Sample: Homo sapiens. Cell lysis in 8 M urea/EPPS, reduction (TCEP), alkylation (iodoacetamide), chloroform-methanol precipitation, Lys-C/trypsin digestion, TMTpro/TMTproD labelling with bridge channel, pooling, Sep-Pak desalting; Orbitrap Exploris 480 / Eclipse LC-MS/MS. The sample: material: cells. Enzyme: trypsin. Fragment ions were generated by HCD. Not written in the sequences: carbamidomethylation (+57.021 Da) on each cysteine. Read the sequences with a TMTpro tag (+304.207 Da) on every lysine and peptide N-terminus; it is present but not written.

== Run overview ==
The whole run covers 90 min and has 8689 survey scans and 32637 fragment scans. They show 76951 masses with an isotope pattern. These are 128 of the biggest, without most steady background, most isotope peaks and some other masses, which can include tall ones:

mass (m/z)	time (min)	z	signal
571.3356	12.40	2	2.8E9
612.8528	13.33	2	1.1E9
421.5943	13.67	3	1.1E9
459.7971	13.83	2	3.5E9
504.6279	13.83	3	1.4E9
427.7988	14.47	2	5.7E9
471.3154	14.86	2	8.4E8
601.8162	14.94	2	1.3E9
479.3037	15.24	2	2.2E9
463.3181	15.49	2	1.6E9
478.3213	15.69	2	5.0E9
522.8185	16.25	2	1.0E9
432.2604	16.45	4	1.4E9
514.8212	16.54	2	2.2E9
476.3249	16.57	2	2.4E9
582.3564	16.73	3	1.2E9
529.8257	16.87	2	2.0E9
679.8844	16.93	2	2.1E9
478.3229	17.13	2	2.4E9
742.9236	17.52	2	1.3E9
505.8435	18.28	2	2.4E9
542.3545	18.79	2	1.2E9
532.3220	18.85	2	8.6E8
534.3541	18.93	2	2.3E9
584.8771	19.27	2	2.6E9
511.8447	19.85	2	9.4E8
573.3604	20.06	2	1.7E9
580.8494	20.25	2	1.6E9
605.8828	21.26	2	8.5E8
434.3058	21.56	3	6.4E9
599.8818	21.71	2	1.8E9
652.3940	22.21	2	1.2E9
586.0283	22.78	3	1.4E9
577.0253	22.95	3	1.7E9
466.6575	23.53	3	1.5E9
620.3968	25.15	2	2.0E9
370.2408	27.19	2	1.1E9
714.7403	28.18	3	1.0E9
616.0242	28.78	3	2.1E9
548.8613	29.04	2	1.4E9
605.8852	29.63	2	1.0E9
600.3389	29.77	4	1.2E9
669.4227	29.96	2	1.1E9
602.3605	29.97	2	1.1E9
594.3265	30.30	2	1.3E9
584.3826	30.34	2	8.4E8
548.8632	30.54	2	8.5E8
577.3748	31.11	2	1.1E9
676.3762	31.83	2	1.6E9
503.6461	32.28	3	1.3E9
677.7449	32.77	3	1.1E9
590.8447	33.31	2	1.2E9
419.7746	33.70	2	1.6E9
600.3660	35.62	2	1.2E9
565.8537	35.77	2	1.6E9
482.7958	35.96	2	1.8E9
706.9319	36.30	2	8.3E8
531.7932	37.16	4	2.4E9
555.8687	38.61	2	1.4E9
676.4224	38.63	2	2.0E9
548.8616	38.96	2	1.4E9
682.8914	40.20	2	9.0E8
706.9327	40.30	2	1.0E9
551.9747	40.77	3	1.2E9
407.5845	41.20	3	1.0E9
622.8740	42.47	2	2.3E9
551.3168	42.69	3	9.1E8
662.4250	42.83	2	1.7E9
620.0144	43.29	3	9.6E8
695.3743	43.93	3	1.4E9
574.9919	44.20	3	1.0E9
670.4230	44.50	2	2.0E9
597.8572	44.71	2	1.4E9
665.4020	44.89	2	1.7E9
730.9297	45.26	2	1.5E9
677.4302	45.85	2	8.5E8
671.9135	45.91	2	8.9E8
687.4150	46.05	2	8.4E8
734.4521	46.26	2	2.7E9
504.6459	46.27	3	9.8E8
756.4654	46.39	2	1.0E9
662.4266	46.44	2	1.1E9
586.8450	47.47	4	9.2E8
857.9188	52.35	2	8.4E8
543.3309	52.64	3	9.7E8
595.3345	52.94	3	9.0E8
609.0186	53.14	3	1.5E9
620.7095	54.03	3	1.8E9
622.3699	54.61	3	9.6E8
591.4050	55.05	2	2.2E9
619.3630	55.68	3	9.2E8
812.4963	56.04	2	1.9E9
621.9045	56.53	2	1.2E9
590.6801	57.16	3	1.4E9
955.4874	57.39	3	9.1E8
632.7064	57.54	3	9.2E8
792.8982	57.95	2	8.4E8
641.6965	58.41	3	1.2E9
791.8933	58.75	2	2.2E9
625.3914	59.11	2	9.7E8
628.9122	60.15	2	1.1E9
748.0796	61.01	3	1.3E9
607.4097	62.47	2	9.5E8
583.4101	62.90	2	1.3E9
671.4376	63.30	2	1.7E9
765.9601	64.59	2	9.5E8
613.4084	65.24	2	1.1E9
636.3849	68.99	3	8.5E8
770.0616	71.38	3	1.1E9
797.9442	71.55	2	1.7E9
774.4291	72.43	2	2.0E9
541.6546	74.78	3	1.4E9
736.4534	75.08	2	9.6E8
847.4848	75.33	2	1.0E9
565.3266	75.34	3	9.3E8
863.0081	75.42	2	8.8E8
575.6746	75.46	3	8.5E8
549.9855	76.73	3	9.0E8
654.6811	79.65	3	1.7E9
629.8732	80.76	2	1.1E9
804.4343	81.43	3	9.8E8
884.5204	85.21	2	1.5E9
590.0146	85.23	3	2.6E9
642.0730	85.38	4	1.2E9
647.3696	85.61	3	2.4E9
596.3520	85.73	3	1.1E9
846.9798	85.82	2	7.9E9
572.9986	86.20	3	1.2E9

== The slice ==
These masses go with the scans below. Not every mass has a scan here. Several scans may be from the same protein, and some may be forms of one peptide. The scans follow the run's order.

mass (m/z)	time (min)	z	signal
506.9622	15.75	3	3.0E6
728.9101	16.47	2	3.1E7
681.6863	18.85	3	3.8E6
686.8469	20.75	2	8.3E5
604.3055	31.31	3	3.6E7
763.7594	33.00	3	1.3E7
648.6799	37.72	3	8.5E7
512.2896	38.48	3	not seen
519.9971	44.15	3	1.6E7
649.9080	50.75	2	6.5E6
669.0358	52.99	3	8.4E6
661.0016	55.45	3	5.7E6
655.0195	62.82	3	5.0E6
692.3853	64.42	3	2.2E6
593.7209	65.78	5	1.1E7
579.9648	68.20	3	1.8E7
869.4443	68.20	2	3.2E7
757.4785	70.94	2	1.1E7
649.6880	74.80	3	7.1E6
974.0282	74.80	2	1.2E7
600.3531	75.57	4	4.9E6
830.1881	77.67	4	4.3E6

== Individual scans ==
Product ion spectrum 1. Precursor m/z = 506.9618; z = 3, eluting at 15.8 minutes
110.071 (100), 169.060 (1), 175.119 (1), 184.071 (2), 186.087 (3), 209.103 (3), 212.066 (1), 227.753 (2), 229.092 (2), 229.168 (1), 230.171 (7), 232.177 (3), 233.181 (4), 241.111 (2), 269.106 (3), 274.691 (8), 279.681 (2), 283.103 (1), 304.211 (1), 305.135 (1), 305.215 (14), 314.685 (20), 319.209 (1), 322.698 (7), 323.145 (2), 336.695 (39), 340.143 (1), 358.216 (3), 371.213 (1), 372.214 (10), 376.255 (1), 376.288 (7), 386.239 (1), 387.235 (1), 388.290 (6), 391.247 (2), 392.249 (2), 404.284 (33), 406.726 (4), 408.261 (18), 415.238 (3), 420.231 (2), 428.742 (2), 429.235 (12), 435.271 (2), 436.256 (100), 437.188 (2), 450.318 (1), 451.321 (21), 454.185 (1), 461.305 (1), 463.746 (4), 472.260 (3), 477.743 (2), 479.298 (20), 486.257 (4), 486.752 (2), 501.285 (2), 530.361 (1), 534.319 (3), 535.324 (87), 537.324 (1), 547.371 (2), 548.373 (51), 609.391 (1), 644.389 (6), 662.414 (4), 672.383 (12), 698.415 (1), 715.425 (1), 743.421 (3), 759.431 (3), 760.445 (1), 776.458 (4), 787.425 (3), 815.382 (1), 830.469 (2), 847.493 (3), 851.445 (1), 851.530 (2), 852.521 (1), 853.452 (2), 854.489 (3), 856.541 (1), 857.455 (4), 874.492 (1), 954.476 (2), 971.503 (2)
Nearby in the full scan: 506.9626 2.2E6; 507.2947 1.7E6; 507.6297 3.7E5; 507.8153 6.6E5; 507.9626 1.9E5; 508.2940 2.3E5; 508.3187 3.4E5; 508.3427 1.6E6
Top candidate: VMHANNPK
Assignment confidence: 99%
Other possibilities: none
Ion assignments: imm(H) (110.071) | b_2 (535.324) | y_2 (548.373) | b_3++ (336.695) | b_1 (404.284) | y_1 (451.321) | intact tag (305.215) | b_3 (672.383) | b_5++ (429.235) | b_4++ (372.214) | y_2++ (274.691) | a_1 (376.288) | a_3 (644.389) | y_3 (662.414) | b_6++ (486.257) | b_5 (857.455) | y_4 (776.458) | internal-AN (186.087) | y_4-NH3 (759.431) | b_4 (743.421) | internal-HA (209.103) | y_5 (847.493) | internal-MH (269.106) | b_6-NH3++ (477.743) | b_6 (971.503) | internal-HANN (437.188) | y_5-NH3 (830.469) | b_5-H2O++ (420.231) | internal-NN (229.092) | internal-HAN (323.145) | b_6-NH3 (954.476) | internal-MH-CO (241.111) | precursor-NH3+++ (501.285) | internal-MHA (340.143) | a_4 (715.425) | internal-MHAN (454.185) | y_2-H2O (530.361)

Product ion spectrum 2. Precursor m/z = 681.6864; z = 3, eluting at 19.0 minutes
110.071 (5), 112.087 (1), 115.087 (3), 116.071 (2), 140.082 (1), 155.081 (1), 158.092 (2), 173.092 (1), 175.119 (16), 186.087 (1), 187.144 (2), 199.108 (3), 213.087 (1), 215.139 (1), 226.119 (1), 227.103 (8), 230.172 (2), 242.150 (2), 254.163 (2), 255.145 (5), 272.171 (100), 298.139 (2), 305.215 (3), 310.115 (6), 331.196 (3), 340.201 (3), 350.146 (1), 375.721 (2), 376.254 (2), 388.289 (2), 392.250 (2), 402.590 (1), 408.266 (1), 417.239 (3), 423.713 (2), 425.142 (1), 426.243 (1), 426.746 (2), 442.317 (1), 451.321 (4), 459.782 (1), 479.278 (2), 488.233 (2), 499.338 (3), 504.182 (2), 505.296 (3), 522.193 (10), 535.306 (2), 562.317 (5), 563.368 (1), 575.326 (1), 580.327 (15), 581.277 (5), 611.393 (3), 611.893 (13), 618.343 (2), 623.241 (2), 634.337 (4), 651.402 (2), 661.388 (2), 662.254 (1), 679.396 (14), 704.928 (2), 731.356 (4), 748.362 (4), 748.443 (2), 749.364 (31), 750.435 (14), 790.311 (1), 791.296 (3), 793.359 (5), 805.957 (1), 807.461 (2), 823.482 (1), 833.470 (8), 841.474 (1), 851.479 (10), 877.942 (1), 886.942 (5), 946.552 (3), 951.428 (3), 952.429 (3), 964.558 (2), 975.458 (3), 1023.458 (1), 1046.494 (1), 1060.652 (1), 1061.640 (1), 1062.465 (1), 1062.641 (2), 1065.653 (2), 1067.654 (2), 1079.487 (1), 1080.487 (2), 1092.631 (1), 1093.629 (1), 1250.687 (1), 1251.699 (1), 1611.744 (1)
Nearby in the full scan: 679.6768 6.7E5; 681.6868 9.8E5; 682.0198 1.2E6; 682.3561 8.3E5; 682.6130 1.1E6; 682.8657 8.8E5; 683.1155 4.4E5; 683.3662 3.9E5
Top candidate: SSTVATLQGTPDHGDPR
Assignment confidence: 99%
Other possibilities: none
Ion assignments: y_2 (272.171) | y_1 (175.119) | b_3 (580.327) | b_5 (750.435) | b_4 (679.396) | b_6 (851.479) | internal-PDHGD (522.193) | b_6-H2O (833.470) | internal-DHG (310.115) | imm(H) (110.071) | y_5 (581.277) | b_3-H2O (562.317) | y_2-NH3 (255.145) | y_7 (793.359) | y_9 13C (952.429) | y_9 (951.428) | intact tag (305.215) | b_7-H2O (946.552) | internal-TP (199.108) | b_7 (964.558) | y_2-H2O (254.163) | a_4 (651.402) | b_2 (479.278) | internal-TL-CO (187.144) | b_1 (392.250) | b_4-H2O (661.388) | y_1-NH3 (158.092) | internal-LQ (242.150) | y_10-NH3 (1062.465) | internal-AT-H2O (155.081) | internal-DHGD (425.142) | b_8 13C (1093.629) | internal-AT (173.092) | b_8 (1092.631) | internal-PDH (350.146) | imm(R-NH3) (112.087) | internal-TL (215.139) | a_6 (823.482) | b_10 13C (1251.699) | b_10 (1250.687) | internal-PD (213.087) | internal-QG (186.087) | y_10 (1079.487)

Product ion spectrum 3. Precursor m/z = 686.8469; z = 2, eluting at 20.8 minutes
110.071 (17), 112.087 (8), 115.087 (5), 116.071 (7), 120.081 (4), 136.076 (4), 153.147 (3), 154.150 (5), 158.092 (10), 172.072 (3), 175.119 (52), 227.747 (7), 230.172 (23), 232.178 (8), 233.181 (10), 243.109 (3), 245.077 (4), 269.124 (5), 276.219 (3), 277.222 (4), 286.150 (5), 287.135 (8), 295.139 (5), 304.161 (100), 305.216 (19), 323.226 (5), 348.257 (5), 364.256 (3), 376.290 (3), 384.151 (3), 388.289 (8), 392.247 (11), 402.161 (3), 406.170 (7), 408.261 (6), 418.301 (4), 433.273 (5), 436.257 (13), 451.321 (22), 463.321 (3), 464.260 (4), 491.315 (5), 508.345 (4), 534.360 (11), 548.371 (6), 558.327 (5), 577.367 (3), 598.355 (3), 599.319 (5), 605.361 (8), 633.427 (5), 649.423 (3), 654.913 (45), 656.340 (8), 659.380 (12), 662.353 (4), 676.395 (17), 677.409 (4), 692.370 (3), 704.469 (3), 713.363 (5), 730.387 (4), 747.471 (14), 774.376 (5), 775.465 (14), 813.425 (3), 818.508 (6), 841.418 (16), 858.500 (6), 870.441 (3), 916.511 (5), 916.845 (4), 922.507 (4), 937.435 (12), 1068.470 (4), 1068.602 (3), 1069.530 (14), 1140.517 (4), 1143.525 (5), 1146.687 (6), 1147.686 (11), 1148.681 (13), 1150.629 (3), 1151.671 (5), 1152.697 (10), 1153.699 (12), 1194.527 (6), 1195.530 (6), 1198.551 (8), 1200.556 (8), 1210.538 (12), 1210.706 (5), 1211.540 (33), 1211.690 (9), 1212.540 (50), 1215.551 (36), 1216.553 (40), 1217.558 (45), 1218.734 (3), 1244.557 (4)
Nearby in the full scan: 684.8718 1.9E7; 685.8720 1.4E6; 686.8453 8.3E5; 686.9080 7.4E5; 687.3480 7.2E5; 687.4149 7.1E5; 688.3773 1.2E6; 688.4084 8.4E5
Top candidate: MYGGQIDER
Assignment confidence: 99%
Other possibilities: none
Ion assignments: y_2 (304.161) | y_1 (175.119) | intact tag (305.216) | b_5 (841.418) | b_7 (1069.530) | b_1 (436.257) | y_8 (937.435) | y_1-NH3 (158.092) | imm(R-NH3) (112.087) | b_3 (656.340) | y_2-NH3 (287.135) | internal-YGGQ (406.170) | a_1 (408.261) | y_2-H2O (286.150) | b_4 (713.363) | y_7 (774.376) | b_2 (599.319) | imm(Y) (136.076) | y_3-NH3 (402.161) | a_5 (813.425) | internal-GGQ (243.109)

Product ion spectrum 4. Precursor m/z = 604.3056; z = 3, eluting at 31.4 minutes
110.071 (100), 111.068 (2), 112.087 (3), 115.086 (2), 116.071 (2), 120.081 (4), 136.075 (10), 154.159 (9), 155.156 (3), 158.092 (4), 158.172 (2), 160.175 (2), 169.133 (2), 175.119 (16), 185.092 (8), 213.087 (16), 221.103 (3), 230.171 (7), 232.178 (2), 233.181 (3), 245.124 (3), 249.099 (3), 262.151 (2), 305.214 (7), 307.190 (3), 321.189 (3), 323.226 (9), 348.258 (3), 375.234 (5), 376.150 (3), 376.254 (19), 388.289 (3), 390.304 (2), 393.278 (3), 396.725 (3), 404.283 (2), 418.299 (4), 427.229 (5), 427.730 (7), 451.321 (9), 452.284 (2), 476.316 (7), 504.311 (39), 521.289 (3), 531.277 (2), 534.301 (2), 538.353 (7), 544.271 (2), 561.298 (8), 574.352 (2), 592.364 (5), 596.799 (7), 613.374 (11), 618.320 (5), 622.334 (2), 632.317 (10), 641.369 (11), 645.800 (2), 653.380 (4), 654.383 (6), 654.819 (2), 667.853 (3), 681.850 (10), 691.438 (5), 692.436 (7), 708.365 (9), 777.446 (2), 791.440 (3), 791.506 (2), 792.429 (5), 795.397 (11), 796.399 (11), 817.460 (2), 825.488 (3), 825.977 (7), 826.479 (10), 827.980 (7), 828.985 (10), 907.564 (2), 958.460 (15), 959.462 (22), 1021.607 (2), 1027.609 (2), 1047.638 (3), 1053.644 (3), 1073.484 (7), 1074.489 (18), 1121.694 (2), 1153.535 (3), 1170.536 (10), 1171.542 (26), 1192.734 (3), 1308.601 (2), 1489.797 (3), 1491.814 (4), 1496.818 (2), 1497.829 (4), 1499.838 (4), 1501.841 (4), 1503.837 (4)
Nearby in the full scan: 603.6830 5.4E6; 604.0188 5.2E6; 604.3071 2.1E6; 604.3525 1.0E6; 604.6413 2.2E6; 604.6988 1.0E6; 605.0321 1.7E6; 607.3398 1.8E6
Top candidate: AQHPDYSFGELSR
Assignment confidence: 99%
Other possibilities: none
Ion assignments: imm(H) (110.071) | b_2 (504.311) | b_1 (376.254) | y_1 (175.119) | internal-PD (213.087) | y_8 (958.460) | b_3 (641.369) | y_7 13C (796.399) | y_7 (795.397) | a_3 (613.374) | y_10 (1170.536) | imm(Y) (136.075) | y_6 (708.365) | internal-PD-CO (185.092) | y_5 (561.298) | y_9 (1073.484) | intact tag (305.214) | a_2 (476.316) | b_5++ (427.229) | y_3 (375.234) | imm(F) (120.081) | y_1-NH3 (158.092) | a_1 (348.258) | b_3++ (321.189) | imm(R-NH3) (112.087) | y_2-NH3 (245.124) | internal-PDY (376.150) | y_2 (262.151) | b_9-NH3++ (645.800) | y_5-NH3 (544.271)

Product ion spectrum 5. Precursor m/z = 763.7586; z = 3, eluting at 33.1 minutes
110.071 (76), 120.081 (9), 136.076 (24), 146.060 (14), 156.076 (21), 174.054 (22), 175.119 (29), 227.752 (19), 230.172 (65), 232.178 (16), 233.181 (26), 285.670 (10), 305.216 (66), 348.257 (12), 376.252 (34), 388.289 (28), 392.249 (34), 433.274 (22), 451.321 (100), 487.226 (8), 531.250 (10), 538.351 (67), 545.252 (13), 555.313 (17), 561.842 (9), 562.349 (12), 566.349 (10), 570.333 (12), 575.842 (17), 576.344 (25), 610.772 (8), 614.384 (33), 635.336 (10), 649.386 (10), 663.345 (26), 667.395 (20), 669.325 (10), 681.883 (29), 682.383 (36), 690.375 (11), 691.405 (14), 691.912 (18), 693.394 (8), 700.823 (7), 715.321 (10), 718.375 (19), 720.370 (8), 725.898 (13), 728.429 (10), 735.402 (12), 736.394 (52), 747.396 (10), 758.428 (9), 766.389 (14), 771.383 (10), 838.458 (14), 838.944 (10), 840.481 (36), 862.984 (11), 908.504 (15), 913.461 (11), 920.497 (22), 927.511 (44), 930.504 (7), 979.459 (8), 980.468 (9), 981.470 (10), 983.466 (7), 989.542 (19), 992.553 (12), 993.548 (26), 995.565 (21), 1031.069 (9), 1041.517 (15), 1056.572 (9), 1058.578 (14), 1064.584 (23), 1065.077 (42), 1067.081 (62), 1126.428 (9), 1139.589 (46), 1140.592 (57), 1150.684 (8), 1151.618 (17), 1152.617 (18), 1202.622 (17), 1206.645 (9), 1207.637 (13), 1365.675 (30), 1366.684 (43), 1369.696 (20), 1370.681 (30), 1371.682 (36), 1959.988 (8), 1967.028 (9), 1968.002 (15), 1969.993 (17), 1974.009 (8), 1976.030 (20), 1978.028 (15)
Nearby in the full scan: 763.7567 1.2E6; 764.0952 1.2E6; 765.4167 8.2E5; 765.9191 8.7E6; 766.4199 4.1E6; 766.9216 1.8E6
Top candidate: SYYKPDSPEYK
Assignment confidence: 99%
Other possibilities: none
Ion assignments: y_1 (451.321) | intact tag (305.216) | y_7 13C (1140.592) | y_7 (1139.589) | y_5 (927.511) | b_6++ 13C (682.383) | y_4 (840.481) | b_1 (392.249) | y_2 (614.384) | b_6++ (681.883) | imm(Y) (136.076) | b_3 (718.375) | b_2 (555.313) | b_4++ (575.842) | b_9++ (838.458) | a_3 (690.375) | b_4 (1150.684)

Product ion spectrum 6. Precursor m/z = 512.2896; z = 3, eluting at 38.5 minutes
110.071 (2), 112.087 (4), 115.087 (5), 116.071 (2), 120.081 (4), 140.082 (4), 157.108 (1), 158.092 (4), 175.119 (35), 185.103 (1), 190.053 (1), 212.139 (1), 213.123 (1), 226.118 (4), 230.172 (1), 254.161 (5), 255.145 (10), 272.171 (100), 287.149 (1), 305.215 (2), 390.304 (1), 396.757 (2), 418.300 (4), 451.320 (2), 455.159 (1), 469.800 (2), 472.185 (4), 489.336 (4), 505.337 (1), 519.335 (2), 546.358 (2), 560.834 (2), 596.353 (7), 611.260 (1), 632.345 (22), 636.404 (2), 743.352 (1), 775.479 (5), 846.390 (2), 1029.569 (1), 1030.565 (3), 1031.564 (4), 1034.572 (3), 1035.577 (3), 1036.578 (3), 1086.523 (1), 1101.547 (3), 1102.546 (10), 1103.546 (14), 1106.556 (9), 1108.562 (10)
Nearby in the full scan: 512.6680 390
Top candidate: LAFRPQMDPR
Assignment confidence: 98%
Other possibilities: none
Ion assignments: y_2 (272.171) | y_1 (175.119) | b_8++ (632.345) | y_2-NH3 (255.145) | b_4-NH3 (775.479) | y_2-H2O (254.161) | b_1 (418.300) | y_1-NH3 (158.092) | b_2 (489.336) | imm(R-NH3) (112.087) | imm(F) (120.081) | internal-PQ (226.118) | internal-PQMD (472.185) | b_4++ (396.757) | b_3 (636.404) | intact tag (305.215) | y_1-H2O (157.108) | y_6 (743.352) | a_1 (390.304)

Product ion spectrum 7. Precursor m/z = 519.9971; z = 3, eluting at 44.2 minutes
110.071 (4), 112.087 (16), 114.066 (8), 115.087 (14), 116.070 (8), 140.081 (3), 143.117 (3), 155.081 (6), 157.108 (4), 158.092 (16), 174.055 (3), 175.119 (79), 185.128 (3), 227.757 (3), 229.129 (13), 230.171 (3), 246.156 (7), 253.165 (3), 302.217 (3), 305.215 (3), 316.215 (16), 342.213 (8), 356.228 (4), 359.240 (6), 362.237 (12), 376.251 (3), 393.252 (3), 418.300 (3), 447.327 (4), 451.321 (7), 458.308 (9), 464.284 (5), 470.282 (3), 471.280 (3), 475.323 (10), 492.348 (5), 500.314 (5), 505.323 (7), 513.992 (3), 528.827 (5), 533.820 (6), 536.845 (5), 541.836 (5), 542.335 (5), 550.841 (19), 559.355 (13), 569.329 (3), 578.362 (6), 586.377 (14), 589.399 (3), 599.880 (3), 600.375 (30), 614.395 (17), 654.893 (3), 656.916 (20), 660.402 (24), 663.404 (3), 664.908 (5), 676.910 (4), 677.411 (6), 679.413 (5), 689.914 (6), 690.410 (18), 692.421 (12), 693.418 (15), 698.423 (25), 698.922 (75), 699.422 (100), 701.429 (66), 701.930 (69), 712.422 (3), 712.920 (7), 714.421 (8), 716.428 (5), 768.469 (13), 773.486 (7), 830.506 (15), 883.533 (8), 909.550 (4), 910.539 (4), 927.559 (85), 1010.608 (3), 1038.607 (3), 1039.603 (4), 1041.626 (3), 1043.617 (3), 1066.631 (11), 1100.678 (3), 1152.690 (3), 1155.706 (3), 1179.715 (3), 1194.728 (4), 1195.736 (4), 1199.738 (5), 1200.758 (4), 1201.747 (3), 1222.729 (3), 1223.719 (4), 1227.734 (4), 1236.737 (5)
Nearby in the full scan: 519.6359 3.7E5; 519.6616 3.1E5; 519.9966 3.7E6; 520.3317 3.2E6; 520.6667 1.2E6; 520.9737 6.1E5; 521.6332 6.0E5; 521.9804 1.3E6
Top candidate: GIRPGLTTVLAR
Assignment confidence: 99%
Other possibilities: none
Ion assignments: y_9 (927.559) | y_1 (175.119) | b_9++ (600.375) | y_6 (660.402) | b_10++ (656.916) | b_8++ (550.841) | b_3-NH3 (614.395) | imm(R-NH3) (112.087) | b_3++ (316.215) | y_1-NH3 (158.092) | y_8 (830.506) | b_5-NH3 (768.469) | y_5 (559.355) | y_2-NH3 (229.129) | b_1 (362.237) | y_10-NH3 (1066.631) | b_2 (475.323) | y_4 (458.308) | y_3-NH3 (342.213) | y_7 (773.486) | y_2 (246.156) | y_3 (359.240) | y_10-NH3++ (533.820) | internal-PG (155.081) | b_9 (1199.738) | y_10++ (542.335) | b_7++ (500.314) | y_9++ (464.284) | b_8-H2O++ (541.836) | y_9-H2O (909.550) | y_9-NH3 (910.539) | y_1-H2O (157.108) | a_2 (447.327) | b_4-NH3++ (356.228) | internal-LA (185.128) | b_5++ (393.252) | y_11-NH3 (1179.715) | precursor-H2O+++ (513.992) | b_8 (1100.678) | intact tag (305.215) | internal-PGLTTV (569.329)

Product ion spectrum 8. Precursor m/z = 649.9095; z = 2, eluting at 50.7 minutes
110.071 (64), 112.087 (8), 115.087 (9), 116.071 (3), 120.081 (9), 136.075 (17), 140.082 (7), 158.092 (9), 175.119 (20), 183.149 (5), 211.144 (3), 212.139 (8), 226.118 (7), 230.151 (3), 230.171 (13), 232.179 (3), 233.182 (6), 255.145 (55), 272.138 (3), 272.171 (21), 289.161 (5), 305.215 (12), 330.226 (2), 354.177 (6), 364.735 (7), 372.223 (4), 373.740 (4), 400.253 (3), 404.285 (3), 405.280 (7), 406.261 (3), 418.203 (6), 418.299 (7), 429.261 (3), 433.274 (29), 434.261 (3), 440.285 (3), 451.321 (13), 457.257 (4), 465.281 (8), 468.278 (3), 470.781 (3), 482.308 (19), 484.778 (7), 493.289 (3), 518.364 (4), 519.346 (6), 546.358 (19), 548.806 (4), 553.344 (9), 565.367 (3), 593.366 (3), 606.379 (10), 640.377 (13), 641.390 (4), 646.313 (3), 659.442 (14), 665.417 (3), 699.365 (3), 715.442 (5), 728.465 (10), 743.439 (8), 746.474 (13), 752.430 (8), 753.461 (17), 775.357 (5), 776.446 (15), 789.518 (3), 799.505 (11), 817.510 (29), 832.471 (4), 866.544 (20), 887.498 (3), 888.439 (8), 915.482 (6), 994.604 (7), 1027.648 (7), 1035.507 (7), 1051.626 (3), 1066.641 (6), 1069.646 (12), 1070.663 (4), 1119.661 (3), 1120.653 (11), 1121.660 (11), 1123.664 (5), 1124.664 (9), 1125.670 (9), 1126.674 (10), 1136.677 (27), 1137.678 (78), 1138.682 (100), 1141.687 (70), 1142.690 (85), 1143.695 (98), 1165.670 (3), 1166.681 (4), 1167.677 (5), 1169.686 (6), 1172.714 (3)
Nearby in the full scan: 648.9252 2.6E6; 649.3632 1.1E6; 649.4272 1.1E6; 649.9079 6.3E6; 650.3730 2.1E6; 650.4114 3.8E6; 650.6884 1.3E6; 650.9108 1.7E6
Top candidate: QILSAPLPR
Assignment confidence: 99%
Other possibilities: none
Ion assignments: y_2-NH3 (255.145) | b_1 (433.274) | b_5 (817.510) | y_2 (272.171) | y_8 (866.544) | y_1 (175.119) | b_2 (546.358) | y_4 (482.308) | y_7 (753.461) | b_3 (659.442) | b_4 (746.474) | y_6 (640.377) | intact tag (305.215) | b_5-H2O (799.505) | b_4-H2O (728.465) | y_1-NH3 (158.092) | y_5 (553.344) | imm(R-NH3) (112.087) | y_4-NH3 (465.281) | b_7 (1027.648) | a_1 (405.280) | precursor-NH3++ (641.390) | a_2 (518.364) | a_5 (789.518)

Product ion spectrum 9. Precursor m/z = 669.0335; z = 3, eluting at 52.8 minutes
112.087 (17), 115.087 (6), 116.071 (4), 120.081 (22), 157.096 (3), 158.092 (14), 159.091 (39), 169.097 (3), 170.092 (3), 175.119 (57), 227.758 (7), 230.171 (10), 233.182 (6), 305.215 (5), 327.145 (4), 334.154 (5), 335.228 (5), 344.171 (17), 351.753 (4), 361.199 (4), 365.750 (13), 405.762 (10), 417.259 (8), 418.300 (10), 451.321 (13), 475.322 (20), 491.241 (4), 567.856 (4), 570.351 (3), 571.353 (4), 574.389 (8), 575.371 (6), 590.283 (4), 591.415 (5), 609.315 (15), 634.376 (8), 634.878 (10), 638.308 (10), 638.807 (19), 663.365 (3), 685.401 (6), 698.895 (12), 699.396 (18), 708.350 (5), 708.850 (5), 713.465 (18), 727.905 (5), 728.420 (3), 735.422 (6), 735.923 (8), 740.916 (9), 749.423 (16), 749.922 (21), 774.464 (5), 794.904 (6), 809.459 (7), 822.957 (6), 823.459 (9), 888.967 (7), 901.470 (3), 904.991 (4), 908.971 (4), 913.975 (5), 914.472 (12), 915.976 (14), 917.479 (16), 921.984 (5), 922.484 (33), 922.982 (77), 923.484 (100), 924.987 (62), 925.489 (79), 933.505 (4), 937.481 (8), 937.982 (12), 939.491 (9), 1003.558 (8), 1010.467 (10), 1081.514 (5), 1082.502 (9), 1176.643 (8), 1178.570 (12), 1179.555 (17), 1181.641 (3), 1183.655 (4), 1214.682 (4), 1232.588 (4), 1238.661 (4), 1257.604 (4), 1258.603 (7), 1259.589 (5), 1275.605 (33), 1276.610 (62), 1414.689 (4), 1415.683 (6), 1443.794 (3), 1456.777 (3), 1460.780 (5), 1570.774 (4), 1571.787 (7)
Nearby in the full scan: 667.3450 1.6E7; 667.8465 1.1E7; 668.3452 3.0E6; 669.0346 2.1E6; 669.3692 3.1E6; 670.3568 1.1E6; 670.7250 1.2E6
Top candidate: LGVRPPASGQETFWR
Assignment confidence: 99%
Other possibilities: none
Ion assignments: y_1 (175.119) | imm(W) (159.091) | y_11 (1275.605) | imm(F) (120.081) | b_12++ 13C (749.922) | b_2 (475.322) | b_4-NH3 (713.465) | b_11++ 13C (699.396) | y_2-NH3 (344.171) | imm(R-NH3) (112.087) | b_12++ (749.423) | y_4 (609.315) | y_1-NH3 (158.092) | b_4++ (365.750) | b_11++ (698.895) | y_10 (1178.570) | b_10++ 13C (634.878) | b_1 (418.300) | b_5-NH3++ (405.762) | y_11++ (638.308) | y_8 (1010.467) | b_13++ 13C (823.459) | b_12-NH3++ (740.916) | b_10++ (634.376) | b_3 (574.389) | y_11-NH3 (1258.603) | b_13++ (822.957) | y_12-NH3 13C (1415.683) | y_9 (1081.514) | intact tag (305.215) | y_12-NH3 (1414.689) | y_11-H2O (1257.604) | y_2 (361.199) | y_3-NH3 (491.241) | y_14-NH3 (1570.774) | b_9++ (570.351) | precursor-NH3+++ (663.365)

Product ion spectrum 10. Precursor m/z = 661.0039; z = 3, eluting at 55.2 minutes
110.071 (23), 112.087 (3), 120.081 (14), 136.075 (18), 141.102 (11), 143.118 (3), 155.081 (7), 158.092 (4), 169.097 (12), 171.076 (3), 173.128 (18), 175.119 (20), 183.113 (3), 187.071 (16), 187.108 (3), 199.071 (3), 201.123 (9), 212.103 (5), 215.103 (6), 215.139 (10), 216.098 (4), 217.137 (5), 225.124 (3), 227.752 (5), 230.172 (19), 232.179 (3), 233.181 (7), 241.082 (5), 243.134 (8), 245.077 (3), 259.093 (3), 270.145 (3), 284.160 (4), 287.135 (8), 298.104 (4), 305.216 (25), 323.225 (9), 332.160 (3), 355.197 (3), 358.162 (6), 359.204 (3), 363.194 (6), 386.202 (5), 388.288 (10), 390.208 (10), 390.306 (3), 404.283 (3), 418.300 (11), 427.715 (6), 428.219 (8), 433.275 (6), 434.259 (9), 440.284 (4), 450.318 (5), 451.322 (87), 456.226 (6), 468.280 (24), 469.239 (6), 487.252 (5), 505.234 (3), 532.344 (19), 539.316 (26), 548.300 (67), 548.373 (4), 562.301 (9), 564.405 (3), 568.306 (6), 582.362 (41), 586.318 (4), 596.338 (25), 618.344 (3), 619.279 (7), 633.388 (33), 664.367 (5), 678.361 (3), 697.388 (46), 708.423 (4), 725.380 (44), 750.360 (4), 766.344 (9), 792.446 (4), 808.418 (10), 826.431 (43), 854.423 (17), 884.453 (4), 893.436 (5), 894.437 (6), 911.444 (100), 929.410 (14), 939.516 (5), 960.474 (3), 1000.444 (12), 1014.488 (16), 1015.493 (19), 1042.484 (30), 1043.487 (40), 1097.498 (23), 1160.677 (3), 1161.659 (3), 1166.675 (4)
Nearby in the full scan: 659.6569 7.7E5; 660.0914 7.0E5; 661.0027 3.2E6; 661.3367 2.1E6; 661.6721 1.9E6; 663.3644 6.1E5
Top candidate: YAGEEGMIEDMK
Assignment confidence: 99%
Other possibilities: none
Ion assignments: b_6 (911.444) | y_1 (451.322) | y_3 (697.388) | b_4 (725.380) | y_4 (826.431) | y_2 (582.362) | b_7 (1042.484) | b_2 (539.316) | b_3 (596.338) | intact tag (305.216) | b_1 (468.280) | a_7 13C (1015.493) | imm(Y) (136.075) | b_5 (854.423) | a_7 (1014.488) | internal-GE (187.071) | y_4-H2O (808.418) | internal-IE-CO (215.139) | internal-IE (243.134) | internal-IED (358.162) | b_6-H2O (893.436) | y_5 (939.516) | internal-EE-H2O (241.082) | a_1 (440.284) | internal-ED (245.077) | internal-EE (259.093) | internal-IE-H2O (225.124)

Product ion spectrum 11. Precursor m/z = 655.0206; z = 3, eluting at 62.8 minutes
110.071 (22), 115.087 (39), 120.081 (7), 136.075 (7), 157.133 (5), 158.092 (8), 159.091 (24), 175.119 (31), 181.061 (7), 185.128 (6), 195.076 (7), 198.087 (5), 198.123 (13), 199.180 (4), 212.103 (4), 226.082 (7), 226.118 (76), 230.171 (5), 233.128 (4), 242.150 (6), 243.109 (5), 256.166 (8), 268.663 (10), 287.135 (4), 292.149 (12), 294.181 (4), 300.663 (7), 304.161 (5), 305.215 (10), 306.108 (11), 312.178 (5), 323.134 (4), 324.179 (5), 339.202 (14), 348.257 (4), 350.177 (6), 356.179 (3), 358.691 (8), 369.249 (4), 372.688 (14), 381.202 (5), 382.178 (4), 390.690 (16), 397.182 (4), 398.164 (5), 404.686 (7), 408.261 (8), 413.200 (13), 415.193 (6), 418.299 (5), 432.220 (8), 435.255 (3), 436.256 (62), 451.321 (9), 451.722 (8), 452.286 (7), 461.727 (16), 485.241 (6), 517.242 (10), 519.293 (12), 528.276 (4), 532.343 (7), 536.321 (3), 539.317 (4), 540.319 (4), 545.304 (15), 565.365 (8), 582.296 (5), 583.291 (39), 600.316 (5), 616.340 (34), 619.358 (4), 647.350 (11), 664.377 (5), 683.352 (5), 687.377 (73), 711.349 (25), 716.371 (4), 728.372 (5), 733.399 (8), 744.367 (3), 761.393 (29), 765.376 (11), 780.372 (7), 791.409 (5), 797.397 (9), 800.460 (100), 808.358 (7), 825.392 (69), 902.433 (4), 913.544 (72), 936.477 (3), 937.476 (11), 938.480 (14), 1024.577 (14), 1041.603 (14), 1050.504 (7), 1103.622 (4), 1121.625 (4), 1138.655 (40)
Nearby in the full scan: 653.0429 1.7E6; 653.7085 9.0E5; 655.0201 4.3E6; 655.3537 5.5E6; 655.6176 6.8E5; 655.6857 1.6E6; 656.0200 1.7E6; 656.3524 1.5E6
Top candidate: MM[+15.9949]QNPQILAALQER
Assignment confidence: 98%
Other possibilities: none
Ion assignments: y_7 (800.460) | internal-PQ (226.118) | y_6 (687.377) | y_8 (913.544) | b_4 (825.392) | b_1 (436.256) | y_10 (1138.655) | b_2 (583.291) | y_5 (616.340) | y_1 (175.119) | b_4-CH4SO (761.393) | b_3 (711.349) | y_4 (545.304) | y_9 (1041.603) | y_9-NH3 (1024.577) | internal-PQI (339.202) | internal-PQ-CO (198.123) | b_2-CH4SO (519.293) | b_3-CH4SO (647.350) | intact tag (305.215) | a_4 (797.397) | y_3 (432.220) | internal-LAA (256.166) | a_1 (408.261) | y_1-NH3 (158.092) | b_4-NH3 (808.358) | internal-PQIL (452.286) | b_6 (1050.504) | internal-QI (242.150) | internal-LA (185.128) | y_3-NH3 (415.193) | y_2 (304.161) | a_3 (683.352) | internal-QN (243.109) | internal-LA-CO (157.133) | internal-ILAA (369.249) | y_4-NH3 (528.276) | y_10-NH3 (1121.625) | internal-NP (212.103) | y_2-NH3 (287.135)

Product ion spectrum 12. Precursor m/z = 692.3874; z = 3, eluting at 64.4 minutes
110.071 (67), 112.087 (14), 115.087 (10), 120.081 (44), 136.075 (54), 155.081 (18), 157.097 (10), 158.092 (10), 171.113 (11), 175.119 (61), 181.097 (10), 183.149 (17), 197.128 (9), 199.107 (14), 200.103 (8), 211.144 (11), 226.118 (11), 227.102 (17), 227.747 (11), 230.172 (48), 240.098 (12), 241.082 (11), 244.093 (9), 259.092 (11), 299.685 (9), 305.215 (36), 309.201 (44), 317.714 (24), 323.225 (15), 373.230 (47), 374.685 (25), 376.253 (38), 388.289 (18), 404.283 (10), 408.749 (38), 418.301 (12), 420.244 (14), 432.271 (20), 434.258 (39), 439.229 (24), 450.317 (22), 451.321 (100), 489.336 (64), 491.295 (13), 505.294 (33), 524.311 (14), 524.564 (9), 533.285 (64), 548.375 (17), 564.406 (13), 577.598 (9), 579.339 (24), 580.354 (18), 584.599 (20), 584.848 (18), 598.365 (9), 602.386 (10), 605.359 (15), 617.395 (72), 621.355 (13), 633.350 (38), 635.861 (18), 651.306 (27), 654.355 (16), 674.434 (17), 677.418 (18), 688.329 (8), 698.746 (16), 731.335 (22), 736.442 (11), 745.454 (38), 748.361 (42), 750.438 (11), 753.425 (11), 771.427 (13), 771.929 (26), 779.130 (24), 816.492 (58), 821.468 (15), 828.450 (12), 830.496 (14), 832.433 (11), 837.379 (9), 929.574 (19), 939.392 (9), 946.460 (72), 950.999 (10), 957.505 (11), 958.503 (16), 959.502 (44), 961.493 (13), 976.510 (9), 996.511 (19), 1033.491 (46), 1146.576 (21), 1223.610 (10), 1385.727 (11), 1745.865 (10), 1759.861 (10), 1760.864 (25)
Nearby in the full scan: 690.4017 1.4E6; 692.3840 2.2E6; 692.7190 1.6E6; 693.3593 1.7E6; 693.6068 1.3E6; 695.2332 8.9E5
Top candidate: ALQQALLSPTPPDYTR
Assignment confidence: 99%
Other possibilities: none
Ion assignments: b_3 (617.395) | y_8 (946.460) | b_2 (489.336) | y_1 (175.119) | b_5 (816.492) | imm(Y) (136.075) | y_9 (1033.491) | y_6 (748.361) | b_1 (376.253) | b_4 (745.454) | intact tag (305.215) | y_5 (651.306) | y_6++ (374.685) | y_3 (439.229) | y_6-NH3 (731.335) | y_10 (1146.576) | b_6 (929.574) | imm(R-NH3) (112.087) | y_1-NH3 (158.092)

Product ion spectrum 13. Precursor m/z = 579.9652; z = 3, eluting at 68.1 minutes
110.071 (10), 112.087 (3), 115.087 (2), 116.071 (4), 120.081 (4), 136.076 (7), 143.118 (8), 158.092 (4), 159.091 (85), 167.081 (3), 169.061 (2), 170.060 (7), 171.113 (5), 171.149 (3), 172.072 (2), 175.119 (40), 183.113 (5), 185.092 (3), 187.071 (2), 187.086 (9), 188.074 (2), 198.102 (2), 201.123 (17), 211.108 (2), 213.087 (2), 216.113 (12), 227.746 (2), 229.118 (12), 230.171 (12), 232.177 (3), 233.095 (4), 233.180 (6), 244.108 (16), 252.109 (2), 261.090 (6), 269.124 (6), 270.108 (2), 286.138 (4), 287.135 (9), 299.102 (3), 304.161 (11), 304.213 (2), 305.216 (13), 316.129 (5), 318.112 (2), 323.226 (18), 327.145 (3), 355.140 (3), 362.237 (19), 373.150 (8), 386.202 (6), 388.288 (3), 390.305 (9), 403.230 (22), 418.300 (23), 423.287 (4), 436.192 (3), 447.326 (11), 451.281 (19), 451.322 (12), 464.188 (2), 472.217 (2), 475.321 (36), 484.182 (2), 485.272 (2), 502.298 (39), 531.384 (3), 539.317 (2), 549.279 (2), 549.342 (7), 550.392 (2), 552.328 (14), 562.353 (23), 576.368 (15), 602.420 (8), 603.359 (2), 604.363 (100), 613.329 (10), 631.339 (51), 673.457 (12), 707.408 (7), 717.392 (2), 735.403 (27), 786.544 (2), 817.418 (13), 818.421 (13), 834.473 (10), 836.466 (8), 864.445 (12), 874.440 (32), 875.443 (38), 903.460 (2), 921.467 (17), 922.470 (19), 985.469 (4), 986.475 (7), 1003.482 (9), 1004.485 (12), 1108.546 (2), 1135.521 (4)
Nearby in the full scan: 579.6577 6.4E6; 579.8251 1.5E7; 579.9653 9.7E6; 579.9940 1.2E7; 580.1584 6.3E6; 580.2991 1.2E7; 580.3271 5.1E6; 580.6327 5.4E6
Top candidate: GLEMEGWEVVER
Assignment confidence: 99%
Other possibilities: none
Ion assignments: b_3 (604.363) | imm(W) (159.091) | y_5 (631.339) | y_1 (175.119) | y_4 (502.298) | b_2 (475.321) | y_7 (874.440) | b_4 (735.403) | y_3 (403.230) | b_1 (362.237) | b_6 13C (922.470) | b_6 (921.467) | internal-EV-CO (201.123) | internal-GW (244.108) | a_3 (576.368) | intact tag (305.216) | y_6 13C (818.421) | y_6 (817.418) | b_5 (864.445) | internal-EV (229.118) | internal-GW-CO (216.113) | y_2 (304.161) | a_2 (447.326) | y_5-H2O (613.329) | y_2-NH3 (287.135) | y_8 (1003.482) | internal-EGW (373.150) | a_4 (707.408) | internal-EM (261.090) | y_3-NH3 (386.202) | internal-WE (316.129) | internal-EM-CO (233.095) | y_1-NH3 (158.092) | y_8-H2O (985.469) | imm(R-NH3) (112.087) | internal-EGW-H2O (355.140) | internal-MEG (318.112) | internal-GWEV (472.217) | b_4-H2O (717.392) | internal-EG (187.071) | internal-EV-H2O (211.108) | b_6-H2O (903.460) | internal-EG-H2O (169.061) | y_4-NH3 (485.272)

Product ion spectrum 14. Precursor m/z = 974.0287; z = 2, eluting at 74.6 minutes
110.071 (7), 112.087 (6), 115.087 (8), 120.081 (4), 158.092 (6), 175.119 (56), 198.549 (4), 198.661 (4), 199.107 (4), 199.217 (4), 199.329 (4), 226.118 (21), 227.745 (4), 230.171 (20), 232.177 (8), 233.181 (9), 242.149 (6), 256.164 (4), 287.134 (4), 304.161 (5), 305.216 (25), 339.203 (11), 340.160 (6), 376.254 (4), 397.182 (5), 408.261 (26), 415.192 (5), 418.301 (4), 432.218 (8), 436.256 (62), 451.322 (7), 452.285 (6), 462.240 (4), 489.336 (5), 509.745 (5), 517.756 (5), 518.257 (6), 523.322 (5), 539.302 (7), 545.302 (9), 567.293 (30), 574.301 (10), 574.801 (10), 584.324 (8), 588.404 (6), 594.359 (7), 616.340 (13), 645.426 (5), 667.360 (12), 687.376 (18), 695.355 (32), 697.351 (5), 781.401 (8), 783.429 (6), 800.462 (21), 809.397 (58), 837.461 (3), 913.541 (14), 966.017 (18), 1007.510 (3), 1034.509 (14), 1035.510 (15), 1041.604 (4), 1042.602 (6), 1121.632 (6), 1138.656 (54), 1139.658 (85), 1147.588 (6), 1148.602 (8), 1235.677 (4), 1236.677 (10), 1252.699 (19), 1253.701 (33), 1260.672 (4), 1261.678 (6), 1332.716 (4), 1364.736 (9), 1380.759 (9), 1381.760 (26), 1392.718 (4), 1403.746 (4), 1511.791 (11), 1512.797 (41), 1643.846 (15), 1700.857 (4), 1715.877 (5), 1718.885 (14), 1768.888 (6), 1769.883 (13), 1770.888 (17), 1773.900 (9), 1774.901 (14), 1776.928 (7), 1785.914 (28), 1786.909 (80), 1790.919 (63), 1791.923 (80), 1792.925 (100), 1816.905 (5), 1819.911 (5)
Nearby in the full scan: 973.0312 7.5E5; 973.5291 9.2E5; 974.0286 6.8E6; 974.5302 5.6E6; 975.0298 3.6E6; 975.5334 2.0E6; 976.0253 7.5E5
Relative to scan 11, this peptide measures about 16.00 Da lighter. Shared peaks include scan 11's y_3, y_4, y_5, y_6, y_7, y_8, y_9 and y_10. Moved by the same mass: scan 11's b_2 to 567.293, b_3 to 695.355, b_4 to 809.397, b_6 to 1034.509.
Top candidate: MMQNPQILAALQER
Assignment confidence: 99%
Other possibilities: none
Ion assignments: b_1 (436.256) | b_4 (809.397) | y_1 (175.119) | y_10 (1138.656) | b_3 (695.355) | b_2 (567.293) | a_1 (408.261) | intact tag (305.216) | y_7 (800.462) | y_11 (1252.699) | y_6 (687.376) | b_6 13C (1035.510) | b_6 (1034.509) | y_8 (913.541) | y_5 (616.340) | a_3 (667.360) | internal-PQI (339.203) | y_13 (1511.791) | y_12 (1380.759) | y_4 (545.302) | a_4 (781.401) | y_3 (432.218) | a_2 (539.302) | internal-PQILAA (594.359) | y_10-NH3 (1121.632) | internal-PQIL (452.285) | b_7 (1147.588) | internal-QNP (340.160) | y_1-NH3 (158.092) | y_7-NH3 (783.429) | imm(R-NH3) (112.087) | y_3-NH3 (415.192) | internal-PQILA (523.322) | y_2 (304.161) | y_11-NH3 (1235.677) | internal-LAA (256.164) | y_9 (1041.604) | y_2-NH3 (287.134) | b_8 (1260.672)

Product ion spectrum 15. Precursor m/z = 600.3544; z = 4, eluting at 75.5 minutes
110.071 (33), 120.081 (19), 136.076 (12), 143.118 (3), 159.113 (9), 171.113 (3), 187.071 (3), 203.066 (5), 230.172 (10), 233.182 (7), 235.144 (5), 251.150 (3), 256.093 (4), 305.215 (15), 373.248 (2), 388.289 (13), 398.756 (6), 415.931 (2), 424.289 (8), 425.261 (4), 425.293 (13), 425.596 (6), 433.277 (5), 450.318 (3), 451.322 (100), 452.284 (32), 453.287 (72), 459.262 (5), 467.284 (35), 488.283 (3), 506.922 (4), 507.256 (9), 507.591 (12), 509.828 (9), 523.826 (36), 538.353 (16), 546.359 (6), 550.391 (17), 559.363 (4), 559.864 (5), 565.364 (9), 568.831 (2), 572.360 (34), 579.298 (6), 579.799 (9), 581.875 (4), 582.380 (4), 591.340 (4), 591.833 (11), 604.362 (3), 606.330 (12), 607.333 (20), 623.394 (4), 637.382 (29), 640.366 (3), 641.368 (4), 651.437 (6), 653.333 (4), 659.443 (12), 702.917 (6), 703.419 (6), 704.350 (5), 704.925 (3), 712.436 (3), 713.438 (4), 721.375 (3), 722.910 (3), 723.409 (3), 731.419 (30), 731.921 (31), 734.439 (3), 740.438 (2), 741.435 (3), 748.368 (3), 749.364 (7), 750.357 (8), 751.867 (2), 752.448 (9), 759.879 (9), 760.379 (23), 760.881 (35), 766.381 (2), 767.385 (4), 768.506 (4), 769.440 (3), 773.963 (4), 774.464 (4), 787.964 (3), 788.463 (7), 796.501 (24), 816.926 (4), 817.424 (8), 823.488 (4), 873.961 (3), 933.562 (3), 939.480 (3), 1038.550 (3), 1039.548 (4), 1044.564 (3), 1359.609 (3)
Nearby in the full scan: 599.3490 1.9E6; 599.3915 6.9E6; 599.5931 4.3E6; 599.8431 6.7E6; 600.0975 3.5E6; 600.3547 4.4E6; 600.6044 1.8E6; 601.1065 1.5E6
Top candidate: QIIHHLVQMGLADSVK selected as M+1
Assignment confidence: 99%
Other possibilities: none
Ion assignments: y_1 (451.322) | b_6++ (523.826) | b_5++ (467.284) | imm(H) (110.071) | b_10++ 13C (731.921) | b_10++ (731.419) | b_4 (796.501) | y_2 (550.391) | intact tag (305.215) | b_3 (659.443) | y_4 (752.448) | b_11++ 13C (788.463) | b_2 (546.359) | b_4++ (398.756) | b_9++ 13C (703.419) | b_8+++ 13C (425.596) | b_9++ (702.917) | b_1 (433.277) | y_5 (823.488) | a_4 (768.506) | b_8+++ (425.261) | b_11++ (787.964) | b_5 (933.562) | b_10-NH3++ 13C (723.409) | y_4-H2O (734.439) | b_10-NH3++ (722.910)

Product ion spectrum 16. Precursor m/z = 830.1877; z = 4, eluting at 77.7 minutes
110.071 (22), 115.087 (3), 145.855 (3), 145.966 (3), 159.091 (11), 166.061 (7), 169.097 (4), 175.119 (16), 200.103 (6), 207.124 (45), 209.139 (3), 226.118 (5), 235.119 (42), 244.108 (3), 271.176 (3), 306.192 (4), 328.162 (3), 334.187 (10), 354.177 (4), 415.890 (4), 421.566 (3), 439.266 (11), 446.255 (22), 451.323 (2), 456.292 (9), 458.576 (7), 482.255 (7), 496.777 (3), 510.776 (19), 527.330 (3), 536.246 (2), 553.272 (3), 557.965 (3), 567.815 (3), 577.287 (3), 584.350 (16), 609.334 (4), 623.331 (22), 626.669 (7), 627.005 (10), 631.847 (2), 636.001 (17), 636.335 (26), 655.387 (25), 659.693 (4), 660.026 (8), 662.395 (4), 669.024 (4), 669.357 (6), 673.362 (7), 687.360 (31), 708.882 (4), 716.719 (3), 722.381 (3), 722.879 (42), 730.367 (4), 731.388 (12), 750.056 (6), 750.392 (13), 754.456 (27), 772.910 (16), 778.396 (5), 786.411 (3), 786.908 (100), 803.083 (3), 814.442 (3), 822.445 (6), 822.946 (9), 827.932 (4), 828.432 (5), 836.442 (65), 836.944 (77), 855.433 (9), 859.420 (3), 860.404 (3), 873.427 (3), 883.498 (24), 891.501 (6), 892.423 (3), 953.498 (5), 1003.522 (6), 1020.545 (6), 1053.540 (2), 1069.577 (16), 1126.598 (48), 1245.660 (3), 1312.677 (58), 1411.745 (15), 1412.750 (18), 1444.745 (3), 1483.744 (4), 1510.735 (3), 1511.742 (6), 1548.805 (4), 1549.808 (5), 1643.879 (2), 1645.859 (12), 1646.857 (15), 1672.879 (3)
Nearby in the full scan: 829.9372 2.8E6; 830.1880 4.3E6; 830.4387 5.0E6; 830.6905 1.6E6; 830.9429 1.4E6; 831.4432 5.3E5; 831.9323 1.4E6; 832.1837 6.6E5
Top candidate: FRAPDEPQQAQVPHVWGWEVAGAPALR selected as M+1
Assignment confidence: 99%
Other possibilities: none
Ion assignments: b_11++ (786.908) | b_12++ 13C (836.944) | b_12++ (836.442) | y_12 (1312.677) | y_11 (1126.598) | internal-PH-CO (207.124) | internal-PH (235.119) | b_10++ (722.879) | b_9++ (687.360) | y_8 (754.456) | b_14+++ 13C (636.335) | y_7 (655.387) | y_9 (883.498) | b_8++ (623.331) | b_5++ (446.255) | imm(H) (110.071) | b_6++ (510.776) | y_13 13C (1412.750) | b_14+++ (636.001) | y_10 (1069.577) | y_1 (175.119) | y_6 (584.350) | y_15 13C (1646.857) | y_13 (1411.745) | b_17+++ 13C (750.392) | y_15 (1645.859) | y_4-NH3 (439.266) | imm(W) (159.091) | internal-VPH (334.187) | y_4 (456.292) | b_15+++ 13C (669.357) | b_5 (891.501) | b_17+++ (750.056) | b_6 (1020.545) | b_6-NH3 (1003.522) | internal-QA (200.103) | internal-PQ (226.118) | b_12-NH3++ 13C (828.432) | y_14 13C (1549.808) | b_11-NH3++ (778.396) | b_14++ (953.498) | y_14 (1548.805) | internal-AP (169.097) | internal-PQQ (354.177) | b_12-NH3++ (827.932) | b_3-NH3 (662.395) | b_15+++ (669.024) | y_5 (527.330) | internal-PHVWG (577.287) | internal-PQQAQ (553.272) | internal-QQA (328.162) | y_2-NH3 (271.176) | internal-WG (244.108) | b_8 (1245.660) | b_10 (1444.745)

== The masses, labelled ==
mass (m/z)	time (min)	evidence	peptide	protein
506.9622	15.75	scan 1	VMHANNPK	SELENOO
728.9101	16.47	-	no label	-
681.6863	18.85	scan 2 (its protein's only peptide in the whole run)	SSTVATLQGTPDHGDPR	MISP (rests on one peptide)
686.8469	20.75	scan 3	MYGGQIDER	SIK3
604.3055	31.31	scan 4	AQHPDYSFGELSR	PBRM1
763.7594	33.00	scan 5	SYYKPDSPEYK	PBRM1
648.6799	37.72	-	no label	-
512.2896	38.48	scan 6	LAFRPQMDPR	SELENOO
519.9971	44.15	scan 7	GIRPGLTTVLAR	DNAJC11
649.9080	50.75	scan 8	QILSAPLPR	TIMELESS
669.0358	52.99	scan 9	LGVRPPASGQETFWR	TIMELESS
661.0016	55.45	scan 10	YAGEEGMIEDMK	PBRM1
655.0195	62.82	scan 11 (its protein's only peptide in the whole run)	MM[+15.9949]QNPQILAALQER	NAP1L1 (rests on one peptide)
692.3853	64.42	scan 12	ALQQALLSPTPPDYTR	SIK3
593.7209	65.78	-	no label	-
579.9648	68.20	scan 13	GLEMEGWEVVER	DNAJC11
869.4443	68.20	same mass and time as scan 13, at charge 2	GLEMEGWEVVER	DNAJC11
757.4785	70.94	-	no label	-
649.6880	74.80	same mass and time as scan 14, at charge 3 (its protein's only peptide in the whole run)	MMQNPQILAALQER	NAP1L1 (rests on one peptide)
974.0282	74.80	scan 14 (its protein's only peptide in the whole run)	MMQNPQILAALQER	NAP1L1 (rests on one peptide)
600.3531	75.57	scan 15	QIIHHLVQMGLADSVK selected as M+1	TIMELESS
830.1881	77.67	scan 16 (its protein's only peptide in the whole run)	FRAPDEPQQAQVPHVWGWEVAGAPALR selected as M+1	MISP (rests on one peptide)

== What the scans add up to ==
- Scans 1 and 6: 2 peptides of Protein adenylyltransferase SelO, mitochondrial (SELENOO, Q9BVL4). These scans cover residues 492-501 and 586-593 of its 669 residues.
- Scans 2 and 16: 2 peptides of Mitotic interactor and substrate of PLK1 (MISP, Q8IVT2). These scans cover residues 155-171 and 511-537 of its 679 residues.
- Scans 3 and 12: 2 peptides of Serine/threonine-protein kinase SIK3 (SIK3, Q9Y2K2). These scans cover residues 661-669 and 946-961 of its 1321 residues.
- Scans 4, 5 and 10: 3 peptides of Protein polybromo-1 (PBRM1, Q86U86). These scans cover residues 125-135, 580-591 and 1399-1411 of its 1689 residues.
- Scans 7 and 13: 2 peptides of DnaJ homolog subfamily C member 11 (DNAJC11, Q9NVH1). These scans cover residues 85-96 and 249-260 of its 559 residues.
- Scans 8, 9 and 15: 3 peptides of Protein timeless homolog (TIMELESS, Q9UNS1). These scans cover residues 648-656, 862-877 and 1067-1081 of its 1208 residues.